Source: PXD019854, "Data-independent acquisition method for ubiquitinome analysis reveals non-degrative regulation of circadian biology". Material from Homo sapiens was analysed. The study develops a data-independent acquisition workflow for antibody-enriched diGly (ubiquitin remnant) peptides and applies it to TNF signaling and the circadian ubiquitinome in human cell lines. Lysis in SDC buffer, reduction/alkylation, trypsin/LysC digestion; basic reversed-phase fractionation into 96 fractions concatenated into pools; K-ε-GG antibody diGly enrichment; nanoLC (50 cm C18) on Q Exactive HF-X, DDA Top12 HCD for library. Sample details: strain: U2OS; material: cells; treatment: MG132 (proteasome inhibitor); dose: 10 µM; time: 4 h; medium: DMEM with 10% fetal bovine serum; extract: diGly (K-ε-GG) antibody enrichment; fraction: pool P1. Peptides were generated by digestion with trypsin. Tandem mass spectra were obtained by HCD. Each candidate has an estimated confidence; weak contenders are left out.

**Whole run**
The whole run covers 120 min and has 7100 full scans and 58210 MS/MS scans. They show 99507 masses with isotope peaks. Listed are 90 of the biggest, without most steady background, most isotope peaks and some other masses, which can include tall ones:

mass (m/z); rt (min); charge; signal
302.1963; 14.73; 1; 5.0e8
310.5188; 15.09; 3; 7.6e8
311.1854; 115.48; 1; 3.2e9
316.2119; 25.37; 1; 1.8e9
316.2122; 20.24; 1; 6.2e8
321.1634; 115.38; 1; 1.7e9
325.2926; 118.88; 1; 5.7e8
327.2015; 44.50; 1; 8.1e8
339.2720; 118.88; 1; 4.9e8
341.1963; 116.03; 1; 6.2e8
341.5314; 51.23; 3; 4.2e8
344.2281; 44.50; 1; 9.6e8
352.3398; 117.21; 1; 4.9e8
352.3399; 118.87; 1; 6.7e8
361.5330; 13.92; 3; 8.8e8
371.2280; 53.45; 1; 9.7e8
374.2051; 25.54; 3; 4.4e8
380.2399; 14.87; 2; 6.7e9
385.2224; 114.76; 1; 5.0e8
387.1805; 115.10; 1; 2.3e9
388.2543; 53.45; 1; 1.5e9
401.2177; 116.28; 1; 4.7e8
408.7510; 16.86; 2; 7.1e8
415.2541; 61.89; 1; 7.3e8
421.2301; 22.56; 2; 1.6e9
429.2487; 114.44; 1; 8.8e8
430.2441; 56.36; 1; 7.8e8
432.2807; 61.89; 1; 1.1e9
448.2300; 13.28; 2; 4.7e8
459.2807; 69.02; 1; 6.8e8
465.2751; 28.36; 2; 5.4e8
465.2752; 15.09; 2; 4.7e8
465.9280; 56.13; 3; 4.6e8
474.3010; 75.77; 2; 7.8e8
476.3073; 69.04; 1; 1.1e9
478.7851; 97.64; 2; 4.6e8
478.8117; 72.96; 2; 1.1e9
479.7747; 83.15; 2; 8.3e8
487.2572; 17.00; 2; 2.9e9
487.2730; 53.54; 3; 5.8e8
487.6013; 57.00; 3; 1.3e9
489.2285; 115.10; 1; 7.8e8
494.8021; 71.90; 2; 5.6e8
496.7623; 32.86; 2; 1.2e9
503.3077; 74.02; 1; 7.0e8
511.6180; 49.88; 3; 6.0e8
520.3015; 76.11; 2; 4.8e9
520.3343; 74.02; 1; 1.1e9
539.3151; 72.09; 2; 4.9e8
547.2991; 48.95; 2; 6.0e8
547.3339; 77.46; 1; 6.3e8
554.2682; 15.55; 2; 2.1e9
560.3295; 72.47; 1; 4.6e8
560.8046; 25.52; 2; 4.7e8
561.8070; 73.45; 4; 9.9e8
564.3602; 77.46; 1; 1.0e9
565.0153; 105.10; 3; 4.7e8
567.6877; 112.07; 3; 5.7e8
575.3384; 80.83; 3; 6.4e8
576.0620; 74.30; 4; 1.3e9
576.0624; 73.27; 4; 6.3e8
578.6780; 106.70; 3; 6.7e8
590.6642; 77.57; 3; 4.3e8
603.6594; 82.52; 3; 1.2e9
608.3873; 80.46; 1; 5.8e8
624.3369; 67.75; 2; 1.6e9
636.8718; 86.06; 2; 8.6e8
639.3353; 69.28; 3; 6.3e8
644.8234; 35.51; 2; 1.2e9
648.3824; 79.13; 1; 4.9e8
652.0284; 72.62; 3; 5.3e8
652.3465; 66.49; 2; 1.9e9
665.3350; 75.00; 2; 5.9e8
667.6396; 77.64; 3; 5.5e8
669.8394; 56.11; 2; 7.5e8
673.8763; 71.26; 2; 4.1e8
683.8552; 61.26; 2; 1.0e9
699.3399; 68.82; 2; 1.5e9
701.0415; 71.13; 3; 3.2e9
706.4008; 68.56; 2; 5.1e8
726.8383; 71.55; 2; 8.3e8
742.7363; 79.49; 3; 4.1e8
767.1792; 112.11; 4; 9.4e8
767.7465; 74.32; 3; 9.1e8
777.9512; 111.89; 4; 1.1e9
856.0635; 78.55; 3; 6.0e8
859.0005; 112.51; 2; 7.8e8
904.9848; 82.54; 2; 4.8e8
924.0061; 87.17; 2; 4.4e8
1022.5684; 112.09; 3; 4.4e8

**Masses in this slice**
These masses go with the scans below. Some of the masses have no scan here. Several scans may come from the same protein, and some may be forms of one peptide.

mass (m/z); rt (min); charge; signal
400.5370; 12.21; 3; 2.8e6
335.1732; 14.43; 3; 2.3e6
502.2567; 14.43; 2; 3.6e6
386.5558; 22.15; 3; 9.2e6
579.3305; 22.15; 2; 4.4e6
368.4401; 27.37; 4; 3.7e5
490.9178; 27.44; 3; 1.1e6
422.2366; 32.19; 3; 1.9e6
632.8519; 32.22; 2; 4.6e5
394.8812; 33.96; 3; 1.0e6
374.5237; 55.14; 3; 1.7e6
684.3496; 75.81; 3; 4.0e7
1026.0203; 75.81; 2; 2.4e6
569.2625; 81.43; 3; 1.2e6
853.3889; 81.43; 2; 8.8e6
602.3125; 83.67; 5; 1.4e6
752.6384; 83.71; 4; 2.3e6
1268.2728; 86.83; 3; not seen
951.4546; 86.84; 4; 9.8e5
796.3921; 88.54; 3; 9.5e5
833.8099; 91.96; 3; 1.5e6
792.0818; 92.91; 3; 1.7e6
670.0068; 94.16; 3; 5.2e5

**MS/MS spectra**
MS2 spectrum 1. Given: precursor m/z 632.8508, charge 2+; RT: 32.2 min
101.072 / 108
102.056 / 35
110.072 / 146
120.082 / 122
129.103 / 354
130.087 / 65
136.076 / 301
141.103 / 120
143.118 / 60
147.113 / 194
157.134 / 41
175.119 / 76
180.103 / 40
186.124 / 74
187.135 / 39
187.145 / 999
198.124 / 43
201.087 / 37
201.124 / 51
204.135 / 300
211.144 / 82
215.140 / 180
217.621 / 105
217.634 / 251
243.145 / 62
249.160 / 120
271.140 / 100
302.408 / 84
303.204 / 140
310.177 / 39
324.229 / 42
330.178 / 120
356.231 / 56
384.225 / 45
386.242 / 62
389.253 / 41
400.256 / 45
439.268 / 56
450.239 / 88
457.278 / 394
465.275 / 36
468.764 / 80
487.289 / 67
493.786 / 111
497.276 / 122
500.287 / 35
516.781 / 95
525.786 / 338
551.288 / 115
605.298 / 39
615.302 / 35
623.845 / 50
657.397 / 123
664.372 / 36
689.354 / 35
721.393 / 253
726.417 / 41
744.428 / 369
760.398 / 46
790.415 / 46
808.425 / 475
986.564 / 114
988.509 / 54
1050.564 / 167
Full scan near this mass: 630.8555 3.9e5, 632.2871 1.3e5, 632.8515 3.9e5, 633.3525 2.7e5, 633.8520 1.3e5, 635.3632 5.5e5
Suggested sequence: TLK(+114.04)SGLTM(+15.99)VGK (99%)
Source protein: BCAS3 microtubule associated cell migration factor (BCAS3, Q9H6U6)
What each peak is: 147.113 -> y1 | 204.135 -> y2 | 303.204 -> y3 | 450.239 -> y4 | 551.288 -> y5 | 664.372 -> y6 | 721.393 -> y7 | 808.425 -> y8 | 1050.564 -> y9 | 525.786 -> y9^2 | 215.140 -> b2 | 457.278 -> b3 | 129.103 -> y1-H2O | 130.087 -> y1-NH3 | 186.124 -> y2-H2O | 386.242 -> y4-CH4SO | 487.289 -> y5-CH4SO | 657.397 -> y7-CH4SO | 744.428 -> y8-CH4SO | 790.415 -> y8-H2O | 986.564 -> y9-CH4SO | 493.786 -> y9-CH4SO^2 | 516.781 -> y9-H2O^2 | 439.268 -> b3-H2O | 187.145 -> a2 | 623.845 -> prec-H2O^2 | 330.178 -> internal K(+114.04)S | 356.231 -> internal LK(+114.04) | 500.287 -> internal LK(+114.04)SG

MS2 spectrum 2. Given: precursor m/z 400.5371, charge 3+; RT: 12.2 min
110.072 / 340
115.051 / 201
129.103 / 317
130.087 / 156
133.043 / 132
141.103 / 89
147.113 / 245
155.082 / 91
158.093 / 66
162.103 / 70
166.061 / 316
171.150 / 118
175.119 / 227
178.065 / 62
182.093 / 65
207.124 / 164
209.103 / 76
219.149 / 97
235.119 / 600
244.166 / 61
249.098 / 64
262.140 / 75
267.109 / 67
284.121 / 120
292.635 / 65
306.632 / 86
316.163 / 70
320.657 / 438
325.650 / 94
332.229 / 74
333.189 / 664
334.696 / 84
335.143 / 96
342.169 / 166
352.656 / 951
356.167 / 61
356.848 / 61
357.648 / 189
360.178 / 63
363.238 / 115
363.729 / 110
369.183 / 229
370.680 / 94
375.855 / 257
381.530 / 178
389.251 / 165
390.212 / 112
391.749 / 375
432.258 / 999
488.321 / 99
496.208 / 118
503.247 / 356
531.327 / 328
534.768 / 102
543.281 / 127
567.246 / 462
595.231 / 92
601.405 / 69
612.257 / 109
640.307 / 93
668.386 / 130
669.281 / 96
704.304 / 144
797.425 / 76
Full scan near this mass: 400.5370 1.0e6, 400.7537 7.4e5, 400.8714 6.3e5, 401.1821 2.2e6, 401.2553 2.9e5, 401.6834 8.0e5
Suggested sequence: C(+57.02)K(+114.04)EHVVGTR (99%)
Source protein: Laminin subunit beta-2 (LAMB2, P55268)
What each peak is: 175.119 -> y1 | 333.189 -> y3 | 432.258 -> y4 | 531.327 -> y5 | 668.386 -> y6 | 334.696 -> y6^2 | 797.425 -> y7 | 669.281 -> b4 | 335.143 -> b4^2 | 158.093 -> y1-NH3 | 316.163 -> y3-NH3 | 390.212 -> y7-H2O^2 | 133.043 -> a1 | 110.072 -> immonium H

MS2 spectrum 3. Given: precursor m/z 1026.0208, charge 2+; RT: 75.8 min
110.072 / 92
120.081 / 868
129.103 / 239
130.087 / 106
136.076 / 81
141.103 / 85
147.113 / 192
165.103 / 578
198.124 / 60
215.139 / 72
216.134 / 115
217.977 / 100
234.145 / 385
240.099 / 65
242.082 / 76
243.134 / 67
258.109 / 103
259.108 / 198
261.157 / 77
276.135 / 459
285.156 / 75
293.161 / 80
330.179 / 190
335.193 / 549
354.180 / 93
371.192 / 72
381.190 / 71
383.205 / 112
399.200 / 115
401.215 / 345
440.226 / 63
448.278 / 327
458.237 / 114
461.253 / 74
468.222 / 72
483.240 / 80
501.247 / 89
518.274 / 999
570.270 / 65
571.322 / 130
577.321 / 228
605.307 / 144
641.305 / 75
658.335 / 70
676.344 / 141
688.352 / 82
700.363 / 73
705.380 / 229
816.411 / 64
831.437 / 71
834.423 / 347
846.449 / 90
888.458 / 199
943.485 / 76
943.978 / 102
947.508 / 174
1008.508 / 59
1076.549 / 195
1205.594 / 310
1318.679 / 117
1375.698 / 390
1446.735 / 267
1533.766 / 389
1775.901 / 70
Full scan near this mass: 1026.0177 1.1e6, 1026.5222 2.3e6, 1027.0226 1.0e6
Suggested sequence: FQK(+114.04)SAGLEEIEQELTSK (99%)
Source protein: BCAS3 microtubule associated cell migration factor (BCAS3, Q9H6U6)
What each peak is: 147.113 -> y1 | 234.145 -> y2 | 335.193 -> y3 | 448.278 -> y4 | 577.321 -> y5 | 705.380 -> y6 | 834.423 -> y7 | 947.508 -> y8 | 1076.549 -> y9 | 1205.594 -> y10 | 1318.679 -> y11 | 1375.698 -> y12 | 688.352 -> y12^2 | 1446.735 -> y13 | 1533.766 -> y14 | 1775.901 -> y15 | 888.458 -> y15^2 | 276.135 -> b2 | 518.274 -> b3 | 605.307 -> b4 | 676.344 -> b5 | 846.449 -> b7 | 129.103 -> y1-H2O | 130.087 -> y1-NH3 | 216.134 -> y2-H2O | 816.411 -> y7-H2O | 943.485 -> y16-H2O^2 | 259.108 -> b2-NH3 | 501.247 -> b3-NH3 | 658.335 -> b5-H2O | 215.139 -> internal LT | 240.099 -> internal EQ-H2O | 243.134 -> internal LE | 258.109 -> internal EQ | 330.179 -> internal K(+114.04)S | 371.192 -> internal IEQ | 383.205 -> internal K(+114.04)SA-H2O | 401.215 -> internal K(+114.04)SA | 440.226 -> internal QK(+114.04)S-H2O | 458.237 -> internal QK(+114.04)S | 120.081 -> immonium F | 943.978 -> y16-H2O^2+i

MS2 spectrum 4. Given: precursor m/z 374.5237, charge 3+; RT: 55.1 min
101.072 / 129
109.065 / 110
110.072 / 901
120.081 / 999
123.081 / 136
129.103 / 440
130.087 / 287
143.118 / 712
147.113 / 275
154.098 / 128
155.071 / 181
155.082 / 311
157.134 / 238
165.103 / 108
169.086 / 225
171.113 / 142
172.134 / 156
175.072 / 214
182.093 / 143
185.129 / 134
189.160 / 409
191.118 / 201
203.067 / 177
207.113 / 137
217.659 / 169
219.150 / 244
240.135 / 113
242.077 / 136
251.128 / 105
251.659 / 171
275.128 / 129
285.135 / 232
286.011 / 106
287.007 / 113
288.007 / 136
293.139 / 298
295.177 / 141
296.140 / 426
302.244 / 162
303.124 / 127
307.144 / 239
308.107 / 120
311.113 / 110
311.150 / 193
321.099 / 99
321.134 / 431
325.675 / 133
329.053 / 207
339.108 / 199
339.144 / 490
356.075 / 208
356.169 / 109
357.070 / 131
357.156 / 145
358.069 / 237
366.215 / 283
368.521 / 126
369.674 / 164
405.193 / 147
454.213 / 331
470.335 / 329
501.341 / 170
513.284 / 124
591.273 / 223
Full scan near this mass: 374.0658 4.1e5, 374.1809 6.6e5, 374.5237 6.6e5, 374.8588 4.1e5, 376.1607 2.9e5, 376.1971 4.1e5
Suggested sequence: QALAFHFC(+57.02)K (99%)
Source protein: Ankyrin repeat domain-containing protein 50 (ANKRD50, Q9ULJ7)
What each peak is: 147.113 -> y1 | 307.144 -> y2 | 454.213 -> y3 | 591.273 -> y4 | 296.140 -> y4^2 | 369.674 -> y5^2 | 405.193 -> y6^2 | 129.103 -> y1-H2O | 130.087 -> y1-NH3 | 182.093 -> b2-H2O | 295.177 -> b3-H2O | 366.215 -> b4-H2O | 513.284 -> b5-H2O | 325.675 -> b6-H2O^2 | 101.072 -> a1 | 368.521 -> prec-H2O^3 | 110.072 -> immonium H | 120.081 -> immonium F

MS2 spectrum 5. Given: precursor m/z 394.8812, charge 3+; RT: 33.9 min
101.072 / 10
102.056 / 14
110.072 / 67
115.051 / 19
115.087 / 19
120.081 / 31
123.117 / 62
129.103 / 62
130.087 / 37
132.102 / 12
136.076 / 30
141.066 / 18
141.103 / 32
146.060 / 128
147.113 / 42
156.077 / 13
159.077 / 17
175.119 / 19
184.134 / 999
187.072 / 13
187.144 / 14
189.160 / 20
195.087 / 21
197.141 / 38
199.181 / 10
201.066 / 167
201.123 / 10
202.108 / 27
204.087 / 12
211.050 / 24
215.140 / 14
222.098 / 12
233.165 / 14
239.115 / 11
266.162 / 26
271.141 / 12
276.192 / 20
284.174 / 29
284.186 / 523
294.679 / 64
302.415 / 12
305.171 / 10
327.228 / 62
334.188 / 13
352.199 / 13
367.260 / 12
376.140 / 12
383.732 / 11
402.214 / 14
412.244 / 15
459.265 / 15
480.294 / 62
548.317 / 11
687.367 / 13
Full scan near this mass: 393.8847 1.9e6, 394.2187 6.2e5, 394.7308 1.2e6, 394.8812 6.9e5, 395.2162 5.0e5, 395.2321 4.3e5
Suggested sequence: unknown

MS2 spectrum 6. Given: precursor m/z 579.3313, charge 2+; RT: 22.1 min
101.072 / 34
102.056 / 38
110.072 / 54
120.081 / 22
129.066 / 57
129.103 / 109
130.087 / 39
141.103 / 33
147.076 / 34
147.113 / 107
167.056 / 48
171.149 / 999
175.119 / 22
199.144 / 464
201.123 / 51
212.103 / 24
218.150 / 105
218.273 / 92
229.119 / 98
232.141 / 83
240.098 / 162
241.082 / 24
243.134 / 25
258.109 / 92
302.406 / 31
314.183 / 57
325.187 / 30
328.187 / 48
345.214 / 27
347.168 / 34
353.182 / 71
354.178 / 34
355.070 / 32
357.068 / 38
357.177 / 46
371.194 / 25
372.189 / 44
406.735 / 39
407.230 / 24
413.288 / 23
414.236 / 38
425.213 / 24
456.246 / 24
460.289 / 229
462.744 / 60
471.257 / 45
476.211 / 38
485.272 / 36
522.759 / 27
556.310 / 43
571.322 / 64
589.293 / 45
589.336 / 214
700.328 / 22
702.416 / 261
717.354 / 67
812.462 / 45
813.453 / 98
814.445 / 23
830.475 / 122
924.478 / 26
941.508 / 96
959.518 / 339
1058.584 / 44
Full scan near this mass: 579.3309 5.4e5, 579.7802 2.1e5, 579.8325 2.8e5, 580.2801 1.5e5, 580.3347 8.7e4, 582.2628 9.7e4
Suggested sequence: VVEQLEK(+114.04)AK (99%)
Source protein: Dipeptidyl peptidase 3 (DPP3, Q9NY33)
What each peak is: 147.113 -> y1 | 218.150 -> y2 | 460.289 -> y3 | 589.336 -> y4 | 702.416 -> y5 | 830.475 -> y6 | 959.518 -> y7 | 1058.584 -> y8 | 199.144 -> b2 | 328.187 -> b3 | 456.246 -> b4 | 129.103 -> y1-H2O | 130.087 -> y1-NH3 | 201.123 -> y2-NH3 | 571.322 -> y4-H2O | 812.462 -> y6-H2O | 813.453 -> y6-NH3 | 406.735 -> y6-H2O^2 | 407.230 -> y6-NH3^2 | 941.508 -> y7-H2O | 471.257 -> y7-H2O^2 | 171.149 -> a2 | 229.119 -> internal VE | 240.098 -> internal EQ-H2O | 243.134 -> internal LE | 258.109 -> internal EQ | 314.183 -> internal K(+114.04)A | 353.182 -> internal EQL-H2O | 354.178 -> internal EK(+114.04)-H2O | 357.177 -> internal VEQ | 371.194 -> internal EQL | 372.189 -> internal EK(+114.04) | 485.272 -> internal LEK(+114.04) | 556.310 -> internal LEK(+114.04)A | 101.072 -> immonium Q | 102.056 -> immonium E

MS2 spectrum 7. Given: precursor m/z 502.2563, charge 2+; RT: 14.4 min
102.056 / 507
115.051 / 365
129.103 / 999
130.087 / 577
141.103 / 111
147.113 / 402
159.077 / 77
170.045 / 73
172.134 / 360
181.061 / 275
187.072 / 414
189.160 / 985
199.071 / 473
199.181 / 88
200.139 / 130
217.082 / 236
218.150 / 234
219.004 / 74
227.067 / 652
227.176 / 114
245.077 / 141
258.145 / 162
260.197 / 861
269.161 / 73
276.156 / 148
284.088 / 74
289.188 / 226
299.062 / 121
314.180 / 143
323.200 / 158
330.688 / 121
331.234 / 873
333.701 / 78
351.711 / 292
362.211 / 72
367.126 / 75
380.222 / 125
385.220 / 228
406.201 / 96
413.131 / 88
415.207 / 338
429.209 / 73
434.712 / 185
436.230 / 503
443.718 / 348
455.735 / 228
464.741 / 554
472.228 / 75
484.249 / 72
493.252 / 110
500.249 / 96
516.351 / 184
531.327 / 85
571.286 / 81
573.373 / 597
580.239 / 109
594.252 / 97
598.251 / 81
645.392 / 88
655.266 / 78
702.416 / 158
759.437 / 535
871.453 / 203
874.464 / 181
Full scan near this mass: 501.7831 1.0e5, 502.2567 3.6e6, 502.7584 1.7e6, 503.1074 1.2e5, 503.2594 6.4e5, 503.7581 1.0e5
Suggested sequence: EDGEK(+114.04)LAK (99%)
Source protein: Ras-related protein Rab-26 (RAB26, Q9ULW5)
What each peak is: 147.113 -> y1 | 218.150 -> y2 | 331.234 -> y3 | 573.373 -> y4 | 702.416 -> y5 | 351.711 -> y5^2 | 759.437 -> y6 | 380.222 -> y6^2 | 874.464 -> y7 | 245.077 -> b2 | 129.103 -> y1-H2O | 130.087 -> y1-NH3 | 200.139 -> y2-H2O | 227.067 -> b2-H2O | 284.088 -> b3-H2O | 413.131 -> b4-H2O | 655.266 -> b5-H2O | 102.056 -> a1 | 217.082 -> a2 | 493.252 -> prec-H2O^2 | 429.209 -> internal GEK(+114.04)

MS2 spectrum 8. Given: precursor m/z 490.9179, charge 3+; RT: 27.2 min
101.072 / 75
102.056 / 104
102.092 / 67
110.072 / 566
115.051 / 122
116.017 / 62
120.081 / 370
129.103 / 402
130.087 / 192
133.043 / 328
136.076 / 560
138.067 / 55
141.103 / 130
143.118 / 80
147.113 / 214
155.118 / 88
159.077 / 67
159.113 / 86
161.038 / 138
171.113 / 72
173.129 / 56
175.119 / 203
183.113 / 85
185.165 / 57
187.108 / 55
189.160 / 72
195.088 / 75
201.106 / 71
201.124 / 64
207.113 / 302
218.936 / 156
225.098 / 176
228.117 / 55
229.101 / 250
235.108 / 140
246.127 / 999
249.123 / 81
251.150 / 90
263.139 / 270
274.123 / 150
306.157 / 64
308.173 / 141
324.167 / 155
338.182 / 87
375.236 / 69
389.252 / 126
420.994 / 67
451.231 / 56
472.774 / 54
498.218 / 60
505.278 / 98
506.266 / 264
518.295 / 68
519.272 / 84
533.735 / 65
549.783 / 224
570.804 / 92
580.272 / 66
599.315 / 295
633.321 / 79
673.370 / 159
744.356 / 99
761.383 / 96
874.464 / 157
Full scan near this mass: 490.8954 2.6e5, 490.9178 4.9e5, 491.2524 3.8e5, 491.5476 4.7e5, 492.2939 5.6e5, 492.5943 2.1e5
Suggested sequence: C(+57.02)IVSHLQDEK(+114.04)K (99%)
Source protein: Laminin subunit beta-2 (LAMB2, P55268)
What each peak is: 147.113 -> y1 | 389.252 -> y2 | 518.295 -> y3 | 633.321 -> y4 | 761.383 -> y5 | 874.464 -> y6 | 506.266 -> y7^2 | 549.783 -> y8^2 | 599.315 -> y9^2 | 274.123 -> b2 | 129.103 -> y1-H2O | 130.087 -> y1-NH3 | 744.356 -> y5-NH3 | 133.043 -> a1 | 246.127 -> a2 | 306.157 -> internal VSH-H2O | 324.167 -> internal VSH | 338.182 -> internal SHL | 101.072 -> immonium Q | 102.056 -> immonium E | 110.072 -> immonium H

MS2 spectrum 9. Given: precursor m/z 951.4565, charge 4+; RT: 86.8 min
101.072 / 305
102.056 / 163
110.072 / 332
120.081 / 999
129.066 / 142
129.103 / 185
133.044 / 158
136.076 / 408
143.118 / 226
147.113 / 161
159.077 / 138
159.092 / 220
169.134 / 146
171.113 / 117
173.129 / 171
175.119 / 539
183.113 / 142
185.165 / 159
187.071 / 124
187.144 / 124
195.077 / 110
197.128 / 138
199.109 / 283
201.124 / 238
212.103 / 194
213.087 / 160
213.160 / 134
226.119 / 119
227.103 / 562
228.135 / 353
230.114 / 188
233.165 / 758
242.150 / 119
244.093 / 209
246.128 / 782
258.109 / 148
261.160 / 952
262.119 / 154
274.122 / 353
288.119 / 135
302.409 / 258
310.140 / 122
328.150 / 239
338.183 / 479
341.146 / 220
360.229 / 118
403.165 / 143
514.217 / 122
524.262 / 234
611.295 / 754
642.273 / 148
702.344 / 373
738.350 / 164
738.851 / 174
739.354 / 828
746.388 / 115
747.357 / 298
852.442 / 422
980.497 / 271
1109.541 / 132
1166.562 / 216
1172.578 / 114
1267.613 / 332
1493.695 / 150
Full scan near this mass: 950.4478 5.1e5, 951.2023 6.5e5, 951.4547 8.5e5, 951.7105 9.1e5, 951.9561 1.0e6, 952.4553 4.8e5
Suggested sequence: LFVQDEK(+114.04)GAFNFDQETVINPETGEQIQSWYR (90%)
Source protein: Dipeptidyl peptidase 3 (DPP3, Q9NY33)
What each peak is: 175.119 -> y1 | 338.183 -> y2 | 524.262 -> y3 | 611.295 -> y4 | 739.354 -> y5 | 852.442 -> y6 | 980.497 -> y7 | 1109.541 -> y8 | 1166.562 -> y9 | 1267.613 -> y10 | 1493.695 -> y12 | 747.357 -> y12^2 | 261.160 -> b2 | 360.229 -> b3 | 738.350 -> y12-H2O^2 | 233.165 -> a2 | 129.066 -> internal GA | 159.077 -> internal TG | 173.129 -> internal TV-CO | 183.113 -> internal TV-H2O | 185.165 -> internal VI-CO | 187.071 -> internal GE | 199.109 -> internal PE-CO | 201.124 -> internal TV | 212.103 -> internal NP | 213.160 -> internal VI | 227.103 -> internal PE | 228.135 -> internal VQ | 230.114 -> internal QE-CO | 242.150 -> internal QI | 244.093 -> internal QD | 258.109 -> internal QE | 262.119 -> internal FN | 288.119 -> internal ETG | 310.140 -> internal PET-H2O | 328.150 -> internal PET | 341.146 -> internal NPE | 514.217 -> internal PETGE | 642.273 -> internal PETGEQ | 101.072 -> immonium Q | 102.056 -> immonium E | 120.081 -> immonium F | 136.076 -> immonium Y | 159.092 -> immonium W | 738.851 -> y12-H2O^2+i

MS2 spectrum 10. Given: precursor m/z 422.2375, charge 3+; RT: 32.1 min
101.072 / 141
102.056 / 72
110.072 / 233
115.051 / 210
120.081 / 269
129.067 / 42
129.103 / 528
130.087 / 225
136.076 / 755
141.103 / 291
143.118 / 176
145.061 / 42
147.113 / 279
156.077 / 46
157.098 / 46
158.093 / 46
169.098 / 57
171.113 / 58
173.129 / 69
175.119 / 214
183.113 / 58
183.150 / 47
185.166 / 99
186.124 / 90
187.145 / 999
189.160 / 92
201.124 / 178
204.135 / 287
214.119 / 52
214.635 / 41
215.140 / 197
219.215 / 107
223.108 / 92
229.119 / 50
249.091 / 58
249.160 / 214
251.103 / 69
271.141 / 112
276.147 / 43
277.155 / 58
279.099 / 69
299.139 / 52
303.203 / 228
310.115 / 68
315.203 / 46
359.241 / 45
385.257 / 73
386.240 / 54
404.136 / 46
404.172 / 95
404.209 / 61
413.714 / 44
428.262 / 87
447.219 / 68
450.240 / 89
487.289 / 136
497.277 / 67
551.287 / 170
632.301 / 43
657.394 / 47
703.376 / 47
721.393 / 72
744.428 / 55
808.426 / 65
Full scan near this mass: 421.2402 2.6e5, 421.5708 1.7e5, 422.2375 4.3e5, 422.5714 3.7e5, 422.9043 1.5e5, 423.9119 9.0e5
The same neutral mass as scan 1, at another charge and at about the same time. The peaks in common include scan 1's b2, y1, y2, y3, y4, y5, y7 and y8.
Suggested sequence: TLK(+114.04)SGLTM(+15.99)VGK (99%)
Source protein: BCAS3 microtubule associated cell migration factor (BCAS3, Q9H6U6)
What each peak is: 147.113 -> y1 | 204.135 -> y2 | 303.203 -> y3 | 450.240 -> y4 | 551.287 -> y5 | 276.147 -> y5^2 | 721.393 -> y7 | 808.426 -> y8 | 215.140 -> b2 | 129.103 -> y1-H2O | 130.087 -> y1-NH3 | 186.124 -> y2-H2O | 386.240 -> y4-CH4SO | 487.289 -> y5-CH4SO | 657.394 -> y7-CH4SO | 703.376 -> y7-H2O | 744.428 -> y8-CH4SO | 187.145 -> a2

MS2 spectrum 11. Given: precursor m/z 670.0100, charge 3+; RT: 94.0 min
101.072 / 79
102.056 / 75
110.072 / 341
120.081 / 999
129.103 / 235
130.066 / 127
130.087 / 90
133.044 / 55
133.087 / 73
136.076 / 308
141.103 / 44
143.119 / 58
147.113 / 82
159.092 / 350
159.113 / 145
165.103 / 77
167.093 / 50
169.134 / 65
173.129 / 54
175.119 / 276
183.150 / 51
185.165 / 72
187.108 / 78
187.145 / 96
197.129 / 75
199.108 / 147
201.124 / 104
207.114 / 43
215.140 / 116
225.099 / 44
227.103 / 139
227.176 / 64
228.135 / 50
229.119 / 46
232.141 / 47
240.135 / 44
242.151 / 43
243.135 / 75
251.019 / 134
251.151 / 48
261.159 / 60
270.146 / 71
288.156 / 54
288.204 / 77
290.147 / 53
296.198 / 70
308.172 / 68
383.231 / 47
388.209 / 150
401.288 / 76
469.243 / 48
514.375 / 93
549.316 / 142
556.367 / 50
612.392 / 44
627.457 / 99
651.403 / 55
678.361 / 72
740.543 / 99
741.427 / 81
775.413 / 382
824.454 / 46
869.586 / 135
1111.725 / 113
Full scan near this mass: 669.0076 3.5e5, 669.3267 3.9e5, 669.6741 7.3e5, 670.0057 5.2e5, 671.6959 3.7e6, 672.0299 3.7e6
Suggested sequence: SVTLLEVC(+57.02)GSWPEGFGLR at M+1 (90%)
Source protein: BCAS3 microtubule associated cell migration factor (BCAS3, Q9H6U6)
What each peak is: 175.119 -> y1 | 288.204 -> y2 | 549.316 -> y5 | 678.361 -> y6 | 775.413 -> y7 | 388.209 -> y7^2 | 187.108 -> b2 | 288.156 -> b3 | 270.146 -> b3-H2O | 383.231 -> b4-H2O | 159.113 -> a2 | 102.056 -> immonium E | 120.081 -> immonium F | 133.044 -> immonium C(cam) | 159.092 -> immonium W

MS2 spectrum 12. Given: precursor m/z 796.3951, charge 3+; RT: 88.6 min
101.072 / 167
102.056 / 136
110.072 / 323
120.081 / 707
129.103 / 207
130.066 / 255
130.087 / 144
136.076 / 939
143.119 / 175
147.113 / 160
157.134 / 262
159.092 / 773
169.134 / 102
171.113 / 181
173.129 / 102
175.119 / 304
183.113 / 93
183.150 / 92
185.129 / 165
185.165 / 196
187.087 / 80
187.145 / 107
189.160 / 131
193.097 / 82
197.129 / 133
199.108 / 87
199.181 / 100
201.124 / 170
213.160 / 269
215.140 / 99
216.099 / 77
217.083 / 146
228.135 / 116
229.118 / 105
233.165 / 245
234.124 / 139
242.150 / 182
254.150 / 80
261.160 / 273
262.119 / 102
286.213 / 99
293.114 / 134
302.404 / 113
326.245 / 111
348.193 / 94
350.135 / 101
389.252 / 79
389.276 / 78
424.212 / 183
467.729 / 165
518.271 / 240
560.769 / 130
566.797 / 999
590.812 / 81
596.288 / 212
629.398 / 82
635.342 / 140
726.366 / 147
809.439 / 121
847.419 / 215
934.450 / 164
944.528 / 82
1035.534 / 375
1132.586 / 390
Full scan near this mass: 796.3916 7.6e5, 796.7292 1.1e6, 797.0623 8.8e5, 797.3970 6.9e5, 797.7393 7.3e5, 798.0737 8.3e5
Suggested sequence: ALYEGYATVTDAPPEC(+57.02)FLTLR (90%)
Source protein: Dipeptidyl peptidase 3 (DPP3, Q9NY33)
What each peak is: 175.119 -> y1 | 389.252 -> y3 | 809.439 -> y6 | 1035.534 -> y8 | 518.271 -> y8^2 | 1132.586 -> y9 | 566.797 -> y9^2 | 185.129 -> b2 | 348.193 -> b3 | 157.134 -> a2 | 350.135 -> internal YEG | 102.056 -> immonium E | 120.081 -> immonium F | 136.076 -> immonium Y

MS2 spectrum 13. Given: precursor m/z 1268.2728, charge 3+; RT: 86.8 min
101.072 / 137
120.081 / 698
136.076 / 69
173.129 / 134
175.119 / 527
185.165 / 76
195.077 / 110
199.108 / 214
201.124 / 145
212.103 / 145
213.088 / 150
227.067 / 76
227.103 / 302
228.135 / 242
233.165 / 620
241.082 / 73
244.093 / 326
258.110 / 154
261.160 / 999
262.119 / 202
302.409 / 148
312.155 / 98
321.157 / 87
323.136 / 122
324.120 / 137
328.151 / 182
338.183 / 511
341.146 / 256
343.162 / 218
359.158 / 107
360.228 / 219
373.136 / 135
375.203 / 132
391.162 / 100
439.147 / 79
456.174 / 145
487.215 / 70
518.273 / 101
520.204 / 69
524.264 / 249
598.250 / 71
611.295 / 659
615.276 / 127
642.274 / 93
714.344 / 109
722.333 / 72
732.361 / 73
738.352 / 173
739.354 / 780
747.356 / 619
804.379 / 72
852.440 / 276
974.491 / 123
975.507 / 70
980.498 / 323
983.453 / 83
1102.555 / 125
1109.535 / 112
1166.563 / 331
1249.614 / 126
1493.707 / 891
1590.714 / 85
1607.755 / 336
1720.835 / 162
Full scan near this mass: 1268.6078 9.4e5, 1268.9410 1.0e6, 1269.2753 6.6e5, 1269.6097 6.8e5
The same neutral mass as scan 9, at another charge and at about the same time. Recurring here: that scan's y4, y5, y6, y7, y8, y9, y12 and y12^2.
Suggested sequence: LFVQDEK(+114.04)GAFNFDQETVINPETGEQIQSWYR (99%)
Source protein: Dipeptidyl peptidase 3 (DPP3, Q9NY33)
What each peak is: 175.119 -> y1 | 338.183 -> y2 | 524.264 -> y3 | 611.295 -> y4 | 739.354 -> y5 | 852.440 -> y6 | 980.498 -> y7 | 1109.535 -> y8 | 1166.563 -> y9 | 1493.707 -> y12 | 747.356 -> y12^2 | 1607.755 -> y13 | 804.379 -> y13^2 | 1720.835 -> y14 | 261.160 -> b2 | 360.228 -> b3 | 732.361 -> b6 | 974.491 -> b7 | 1102.555 -> b9 | 1249.614 -> b10 | 321.157 -> y2-NH3 | 722.333 -> y5-NH3 | 738.352 -> y12-H2O^2 | 1590.714 -> y13-NH3 | 714.344 -> b6-H2O | 983.453 -> b16-H2O^2 | 233.165 -> a2 | 173.129 -> internal TV-CO | 199.108 -> internal PE-CO | 201.124 -> internal TV | 212.103 -> internal NP | 227.103 -> internal PE | 228.135 -> internal VQ | 244.093 -> internal QD | 258.110 -> internal QE | 262.119 -> internal FN | 323.136 -> internal NPE-H2O | 328.151 -> internal PET | 341.146 -> internal NPE | 343.162 -> internal VQD | 359.158 -> internal QET | 373.136 -> internal QDE | 375.203 -> internal FVQ | 391.162 -> internal FDQ | 487.215 -> internal DEK(+114.04) | 518.273 -> internal K(+114.04)GAF | 520.204 -> internal FDQE | 615.276 -> internal QDEK(+114.04) | 642.274 -> internal PETGEQ | 101.072 -> immonium Q | 120.081 -> immonium F | 136.076 -> immonium Y

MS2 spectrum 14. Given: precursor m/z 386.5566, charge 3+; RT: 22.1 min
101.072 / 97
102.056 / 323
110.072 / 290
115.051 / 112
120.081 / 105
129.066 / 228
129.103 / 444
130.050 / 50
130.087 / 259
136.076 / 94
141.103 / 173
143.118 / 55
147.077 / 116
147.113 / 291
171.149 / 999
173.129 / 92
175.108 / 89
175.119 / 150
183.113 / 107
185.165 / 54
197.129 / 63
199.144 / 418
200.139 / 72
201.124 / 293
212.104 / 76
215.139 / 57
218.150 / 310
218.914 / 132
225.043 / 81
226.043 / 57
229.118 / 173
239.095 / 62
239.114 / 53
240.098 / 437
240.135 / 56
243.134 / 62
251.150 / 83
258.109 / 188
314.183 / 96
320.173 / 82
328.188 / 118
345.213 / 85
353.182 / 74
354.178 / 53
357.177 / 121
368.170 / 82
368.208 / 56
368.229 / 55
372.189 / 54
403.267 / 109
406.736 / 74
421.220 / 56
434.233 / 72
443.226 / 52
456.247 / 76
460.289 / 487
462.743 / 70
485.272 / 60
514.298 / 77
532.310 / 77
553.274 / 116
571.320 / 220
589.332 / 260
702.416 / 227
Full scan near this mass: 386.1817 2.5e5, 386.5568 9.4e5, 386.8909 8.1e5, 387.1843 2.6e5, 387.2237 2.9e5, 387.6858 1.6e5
Same neutral mass as scan 6, at another charge and at about the same time. The peaks in common include that scan's b2, b3, b4, y1, y2, y3, y4 and y5.
Suggested sequence: VVEQLEK(+114.04)AK (99%)
Source protein: Dipeptidyl peptidase 3 (DPP3, Q9NY33)
What each peak is: 147.113 -> y1 | 218.150 -> y2 | 460.289 -> y3 | 589.332 -> y4 | 702.416 -> y5 | 199.144 -> b2 | 328.188 -> b3 | 456.247 -> b4 | 129.103 -> y1-H2O | 130.087 -> y1-NH3 | 200.139 -> y2-H2O | 201.124 -> y2-NH3 | 571.320 -> y4-H2O | 406.736 -> y6-H2O^2 | 171.149 -> a2 | 215.139 -> internal LE-CO | 229.118 -> internal VE | 240.098 -> internal EQ-H2O | 243.134 -> internal LE | 258.109 -> internal EQ | 314.183 -> internal K(+114.04)A | 354.178 -> internal EK(+114.04)-H2O | 357.177 -> internal VEQ | 372.189 -> internal EK(+114.04) | 443.226 -> internal EK(+114.04)A | 485.272 -> internal LEK(+114.04) | 101.072 -> immonium Q | 102.056 -> immonium E

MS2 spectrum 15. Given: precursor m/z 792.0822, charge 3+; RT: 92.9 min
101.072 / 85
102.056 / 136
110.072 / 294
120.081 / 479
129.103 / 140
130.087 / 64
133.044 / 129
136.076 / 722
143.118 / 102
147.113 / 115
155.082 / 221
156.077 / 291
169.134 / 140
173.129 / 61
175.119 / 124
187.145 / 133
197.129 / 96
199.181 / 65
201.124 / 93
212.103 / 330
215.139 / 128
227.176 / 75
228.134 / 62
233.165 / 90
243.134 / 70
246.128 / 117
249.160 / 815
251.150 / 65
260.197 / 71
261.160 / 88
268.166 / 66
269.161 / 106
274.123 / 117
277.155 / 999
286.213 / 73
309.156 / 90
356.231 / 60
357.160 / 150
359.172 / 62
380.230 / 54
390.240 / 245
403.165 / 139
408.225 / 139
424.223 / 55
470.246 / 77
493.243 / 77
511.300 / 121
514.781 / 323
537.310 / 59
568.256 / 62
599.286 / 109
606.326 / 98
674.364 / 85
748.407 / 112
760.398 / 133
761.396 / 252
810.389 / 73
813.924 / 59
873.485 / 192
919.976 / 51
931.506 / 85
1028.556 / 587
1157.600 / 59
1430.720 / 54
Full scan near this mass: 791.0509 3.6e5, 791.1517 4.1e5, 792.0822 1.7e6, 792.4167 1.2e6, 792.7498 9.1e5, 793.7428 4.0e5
Suggested sequence: YLIFPNPVC(+57.02)LEPGISYK(+114.04)LH (99%)
Source protein: Laminin subunit beta-2 (LAMB2, P55268)
What each peak is: 156.077 -> y1 | 269.161 -> y2 | 511.300 -> y3 | 674.364 -> y4 | 761.396 -> y5 | 931.506 -> y7 | 1028.556 -> y8 | 514.781 -> y8^2 | 1157.600 -> y9 | 1430.720 -> y11 | 813.924 -> y13^2 | 277.155 -> b2 | 390.240 -> b3 | 537.310 -> b4 | 748.407 -> b6 | 251.150 -> y2-H2O | 249.160 -> a2 | 155.082 -> internal PG | 169.134 -> internal PV-CO | 173.129 -> internal IS-CO | 197.129 -> internal PV | 199.181 -> internal LI-CO | 201.124 -> internal IS | 212.103 -> internal PN | 215.139 -> internal LE-CO | 227.176 -> internal LI | 233.165 -> internal IF-CO | 243.134 -> internal LE | 246.128 -> internal C(+57.02)L-CO | 261.160 -> internal IF | 268.166 -> internal PGI | 274.123 -> internal C(+57.02)L | 309.156 -> internal PNP | 356.231 -> internal K(+114.04)L | 357.160 -> internal PVC(+57.02) | 359.172 -> internal FPN | 403.165 -> internal C(+57.02)LE | 408.225 -> internal PNPV | 470.246 -> internal PVC(+57.02)L | 493.243 -> internal SYK(+114.04) | 568.256 -> internal PNPVC(+57.02) | 599.286 -> internal PVC(+57.02)LE | 606.326 -> internal ISYK(+114.04) | 760.398 -> internal PGISYK(+114.04) | 102.056 -> immonium E | 110.072 -> immonium H | 120.081 -> immonium F | 133.044 -> immonium C(cam) | 136.076 -> immonium Y

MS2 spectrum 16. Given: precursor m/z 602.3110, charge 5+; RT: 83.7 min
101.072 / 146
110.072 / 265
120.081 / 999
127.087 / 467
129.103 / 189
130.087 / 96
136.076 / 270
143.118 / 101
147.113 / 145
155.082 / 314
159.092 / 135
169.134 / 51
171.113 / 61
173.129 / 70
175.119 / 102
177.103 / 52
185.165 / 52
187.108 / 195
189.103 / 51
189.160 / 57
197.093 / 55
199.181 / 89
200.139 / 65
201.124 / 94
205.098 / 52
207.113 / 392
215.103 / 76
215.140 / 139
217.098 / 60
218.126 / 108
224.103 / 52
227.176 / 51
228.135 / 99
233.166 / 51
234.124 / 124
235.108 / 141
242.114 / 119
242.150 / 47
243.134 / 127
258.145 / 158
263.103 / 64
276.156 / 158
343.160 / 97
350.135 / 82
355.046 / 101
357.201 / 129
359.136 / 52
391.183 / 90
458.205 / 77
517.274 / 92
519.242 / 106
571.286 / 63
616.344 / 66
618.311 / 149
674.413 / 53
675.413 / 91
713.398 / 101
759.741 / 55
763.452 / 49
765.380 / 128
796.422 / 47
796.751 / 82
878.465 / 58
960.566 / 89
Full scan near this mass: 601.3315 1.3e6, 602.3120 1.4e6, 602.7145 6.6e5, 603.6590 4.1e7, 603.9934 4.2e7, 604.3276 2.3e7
Suggested sequence: GPSFDVQVGLHELLGHGSGK(+114.04)LFVQDEK (90%)
Source protein: Dipeptidyl peptidase 3 (DPP3, Q9NY33)
What each peak is: 147.113 -> y1 | 276.156 -> y2 | 391.183 -> y3 | 519.242 -> y4 | 618.311 -> y5 | 765.380 -> y6 | 878.465 -> y7 | 759.741 -> y20^3 | 155.082 -> b2 | 242.114 -> b3 | 129.103 -> y1-H2O | 130.087 -> y1-NH3 | 258.145 -> y2-H2O | 224.103 -> b3-H2O | 127.087 -> a2 | 143.118 -> internal GL-CO | 171.113 -> internal GL | 187.108 -> internal DV-CO | 199.181 -> internal LL-CO | 200.139 -> internal VQ-CO | 207.113 -> internal SF-CO | 215.103 -> internal DV | 215.140 -> internal EL-CO | 217.098 -> internal SF-H2O | 227.176 -> internal LL | 228.135 -> internal VQ | 235.108 -> internal SF | 243.134 -> internal EL | 263.103 -> internal FD | 343.160 -> internal DVQ | 350.135 -> internal SFD | 101.072 -> immonium Q | 110.072 -> immonium H | 120.081 -> immonium F

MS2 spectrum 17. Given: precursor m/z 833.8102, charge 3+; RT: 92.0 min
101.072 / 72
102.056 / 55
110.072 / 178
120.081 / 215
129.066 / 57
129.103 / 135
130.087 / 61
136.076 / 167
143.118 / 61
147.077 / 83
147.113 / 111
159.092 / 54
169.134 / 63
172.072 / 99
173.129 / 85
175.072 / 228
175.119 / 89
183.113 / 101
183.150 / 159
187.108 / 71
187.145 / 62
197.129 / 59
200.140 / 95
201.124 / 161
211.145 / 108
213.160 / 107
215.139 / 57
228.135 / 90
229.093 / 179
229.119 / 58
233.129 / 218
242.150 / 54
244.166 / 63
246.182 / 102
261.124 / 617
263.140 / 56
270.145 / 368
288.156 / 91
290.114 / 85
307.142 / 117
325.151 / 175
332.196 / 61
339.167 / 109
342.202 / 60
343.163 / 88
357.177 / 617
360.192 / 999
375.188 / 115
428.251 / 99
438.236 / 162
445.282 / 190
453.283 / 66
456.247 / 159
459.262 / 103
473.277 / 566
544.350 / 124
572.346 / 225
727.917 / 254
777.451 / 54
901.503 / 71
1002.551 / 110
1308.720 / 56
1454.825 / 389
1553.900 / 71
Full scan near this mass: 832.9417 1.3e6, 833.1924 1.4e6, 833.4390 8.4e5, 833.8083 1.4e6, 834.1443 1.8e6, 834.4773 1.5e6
Suggested sequence: SSLSVPYVIVPLK(+114.04)TGLQEVEVK (90%)
Source protein: Complement C3 (C3, P01024)
What each peak is: 147.113 -> y1 | 246.182 -> y2 | 901.503 -> y8 | 1002.551 -> y9 | 1454.825 -> y12 | 727.917 -> y12^2 | 1553.900 -> y13 | 777.451 -> y13^2 | 175.072 -> b2 | 288.156 -> b3 | 375.188 -> b4 | 129.103 -> y1-H2O | 130.087 -> y1-NH3 | 270.145 -> b3-H2O | 357.177 -> b4-H2O | 456.247 -> b5-H2O | 147.077 -> a2 | 360.192 -> internal VPY | 453.283 -> internal PLK(+114.04) | 459.262 -> internal VPYV | 473.277 -> internal PYVI | 572.346 -> internal PYVIV | 101.072 -> immonium Q | 102.056 -> immonium E | 136.076 -> immonium Y

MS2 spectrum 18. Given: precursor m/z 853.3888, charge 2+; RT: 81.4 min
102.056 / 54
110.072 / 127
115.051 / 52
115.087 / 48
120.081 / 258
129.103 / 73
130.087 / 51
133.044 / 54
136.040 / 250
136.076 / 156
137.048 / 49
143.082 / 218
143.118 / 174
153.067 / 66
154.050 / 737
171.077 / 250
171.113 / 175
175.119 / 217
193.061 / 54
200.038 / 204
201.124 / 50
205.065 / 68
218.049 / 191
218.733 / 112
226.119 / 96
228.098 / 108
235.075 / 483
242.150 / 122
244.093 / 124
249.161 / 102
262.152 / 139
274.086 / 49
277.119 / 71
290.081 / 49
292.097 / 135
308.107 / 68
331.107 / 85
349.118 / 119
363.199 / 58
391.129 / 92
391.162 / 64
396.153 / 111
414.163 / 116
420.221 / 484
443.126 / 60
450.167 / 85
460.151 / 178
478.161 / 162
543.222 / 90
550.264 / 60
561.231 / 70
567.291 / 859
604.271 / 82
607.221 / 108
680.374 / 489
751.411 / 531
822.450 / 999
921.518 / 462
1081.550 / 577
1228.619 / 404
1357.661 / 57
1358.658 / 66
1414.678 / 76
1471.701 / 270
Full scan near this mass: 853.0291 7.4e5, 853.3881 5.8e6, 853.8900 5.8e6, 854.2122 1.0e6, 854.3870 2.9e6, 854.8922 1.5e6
Suggested sequence: SM(+15.99)GGEFC(+57.02)VAAIFGTSR (99%)
Source protein: BCAS3 microtubule associated cell migration factor (BCAS3, Q9H6U6)
What each peak is: 175.119 -> y1 | 262.152 -> y2 | 363.199 -> y3 | 420.221 -> y4 | 567.291 -> y5 | 680.374 -> y6 | 751.411 -> y7 | 822.450 -> y8 | 921.518 -> y9 | 1081.550 -> y10 | 1228.619 -> y11 | 1357.661 -> y12 | 1414.678 -> y13 | 1471.701 -> y14 | 235.075 -> b2 | 292.097 -> b3 | 349.118 -> b4 | 478.161 -> b5 | 550.264 -> y5-NH3 | 171.077 -> b2-CH4SO | 228.098 -> b3-CH4SO | 274.086 -> b3-H2O | 331.107 -> b4-H2O | 414.163 -> b5-CH4SO | 460.151 -> b5-H2O | 561.231 -> b6-CH4SO | 607.221 -> b6-H2O | 450.167 -> a5 | 115.051 -> internal GG | 115.087 -> internal AA-CO | 143.082 -> internal AA | 143.118 -> internal VA-CO | 171.113 -> internal VA | 205.065 -> internal M(+15.99)G | 242.150 -> internal VAA | 244.093 -> internal GGE | 277.119 -> internal EF | 308.107 -> internal FC(+57.02) | 391.129 -> internal M(+15.99)GGE | 391.162 -> internal GGEF | 102.056 -> immonium E | 120.081 -> immonium F | 133.044 -> immonium C(cam) | 1358.658 -> y12+i

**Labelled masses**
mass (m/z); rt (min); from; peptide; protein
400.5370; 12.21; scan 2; C(+57.02)K(+114.04)EHVVGTR; LAMB2
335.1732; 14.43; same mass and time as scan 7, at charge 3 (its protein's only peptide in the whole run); EDGEK(+114.04)LAK; RAB26 (rests on one peptide)
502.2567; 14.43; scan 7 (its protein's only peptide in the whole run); EDGEK(+114.04)LAK; RAB26 (rests on one peptide)
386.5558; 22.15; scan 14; VVEQLEK(+114.04)AK; DPP3
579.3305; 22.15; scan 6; VVEQLEK(+114.04)AK; DPP3
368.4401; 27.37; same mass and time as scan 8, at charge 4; C(+57.02)IVSHLQDEK(+114.04)K; LAMB2
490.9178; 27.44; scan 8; C(+57.02)IVSHLQDEK(+114.04)K; LAMB2
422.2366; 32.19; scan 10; TLK(+114.04)SGLTM(+15.99)VGK; BCAS3
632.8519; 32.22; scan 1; TLK(+114.04)SGLTM(+15.99)VGK; BCAS3
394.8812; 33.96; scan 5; unlabelled; -
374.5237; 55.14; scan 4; QALAFHFC(+57.02)K; ANKRD50
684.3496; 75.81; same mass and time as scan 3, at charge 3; FQK(+114.04)SAGLEEIEQELTSK; BCAS3
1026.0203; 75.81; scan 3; FQK(+114.04)SAGLEEIEQELTSK; BCAS3
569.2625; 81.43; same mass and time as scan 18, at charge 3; SM(+15.99)GGEFC(+57.02)VAAIFGTSR; BCAS3
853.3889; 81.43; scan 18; SM(+15.99)GGEFC(+57.02)VAAIFGTSR; BCAS3
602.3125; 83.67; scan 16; GPSFDVQVGLHELLGHGSGK(+114.04)LFVQDEK; DPP3
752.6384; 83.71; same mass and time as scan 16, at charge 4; GPSFDVQVGLHELLGHGSGK(+114.04)LFVQDEK; DPP3
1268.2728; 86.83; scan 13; LFVQDEK(+114.04)GAFNFDQETVINPETGEQIQSWYR; DPP3
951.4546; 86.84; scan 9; LFVQDEK(+114.04)GAFNFDQETVINPETGEQIQSWYR; DPP3
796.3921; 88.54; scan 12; ALYEGYATVTDAPPEC(+57.02)FLTLR; DPP3
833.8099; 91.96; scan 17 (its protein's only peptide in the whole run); SSLSVPYVIVPLK(+114.04)TGLQEVEVK; C3 (rests on one peptide)
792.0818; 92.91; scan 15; YLIFPNPVC(+57.02)LEPGISYK(+114.04)LH; LAMB2
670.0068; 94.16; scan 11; SVTLLEVC(+57.02)GSWPEGFGLR at M+1; BCAS3

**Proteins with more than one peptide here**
- Scans 1, 3, 10, 11 and 18: 4 peptides of BCAS3 microtubule associated cell migration factor (BCAS3, Q9H6U6). These scans cover residues 275-285, 458-474, 574-589 and 829-846 of its 928 residues.
- Scans 2, 8 and 15: 3 peptides of Laminin subunit beta-2 (LAMB2, P55268). These scans cover residues 77-87, 440-448 and 674-692 of its 1798 residues.
- Scans 6, 9, 12, 13, 14 and 16: 4 peptides of Dipeptidyl peptidase 3 (DPP3, Q9NY33). These scans cover residues 258-266, 440-490 and 639-659 of its 737 residues.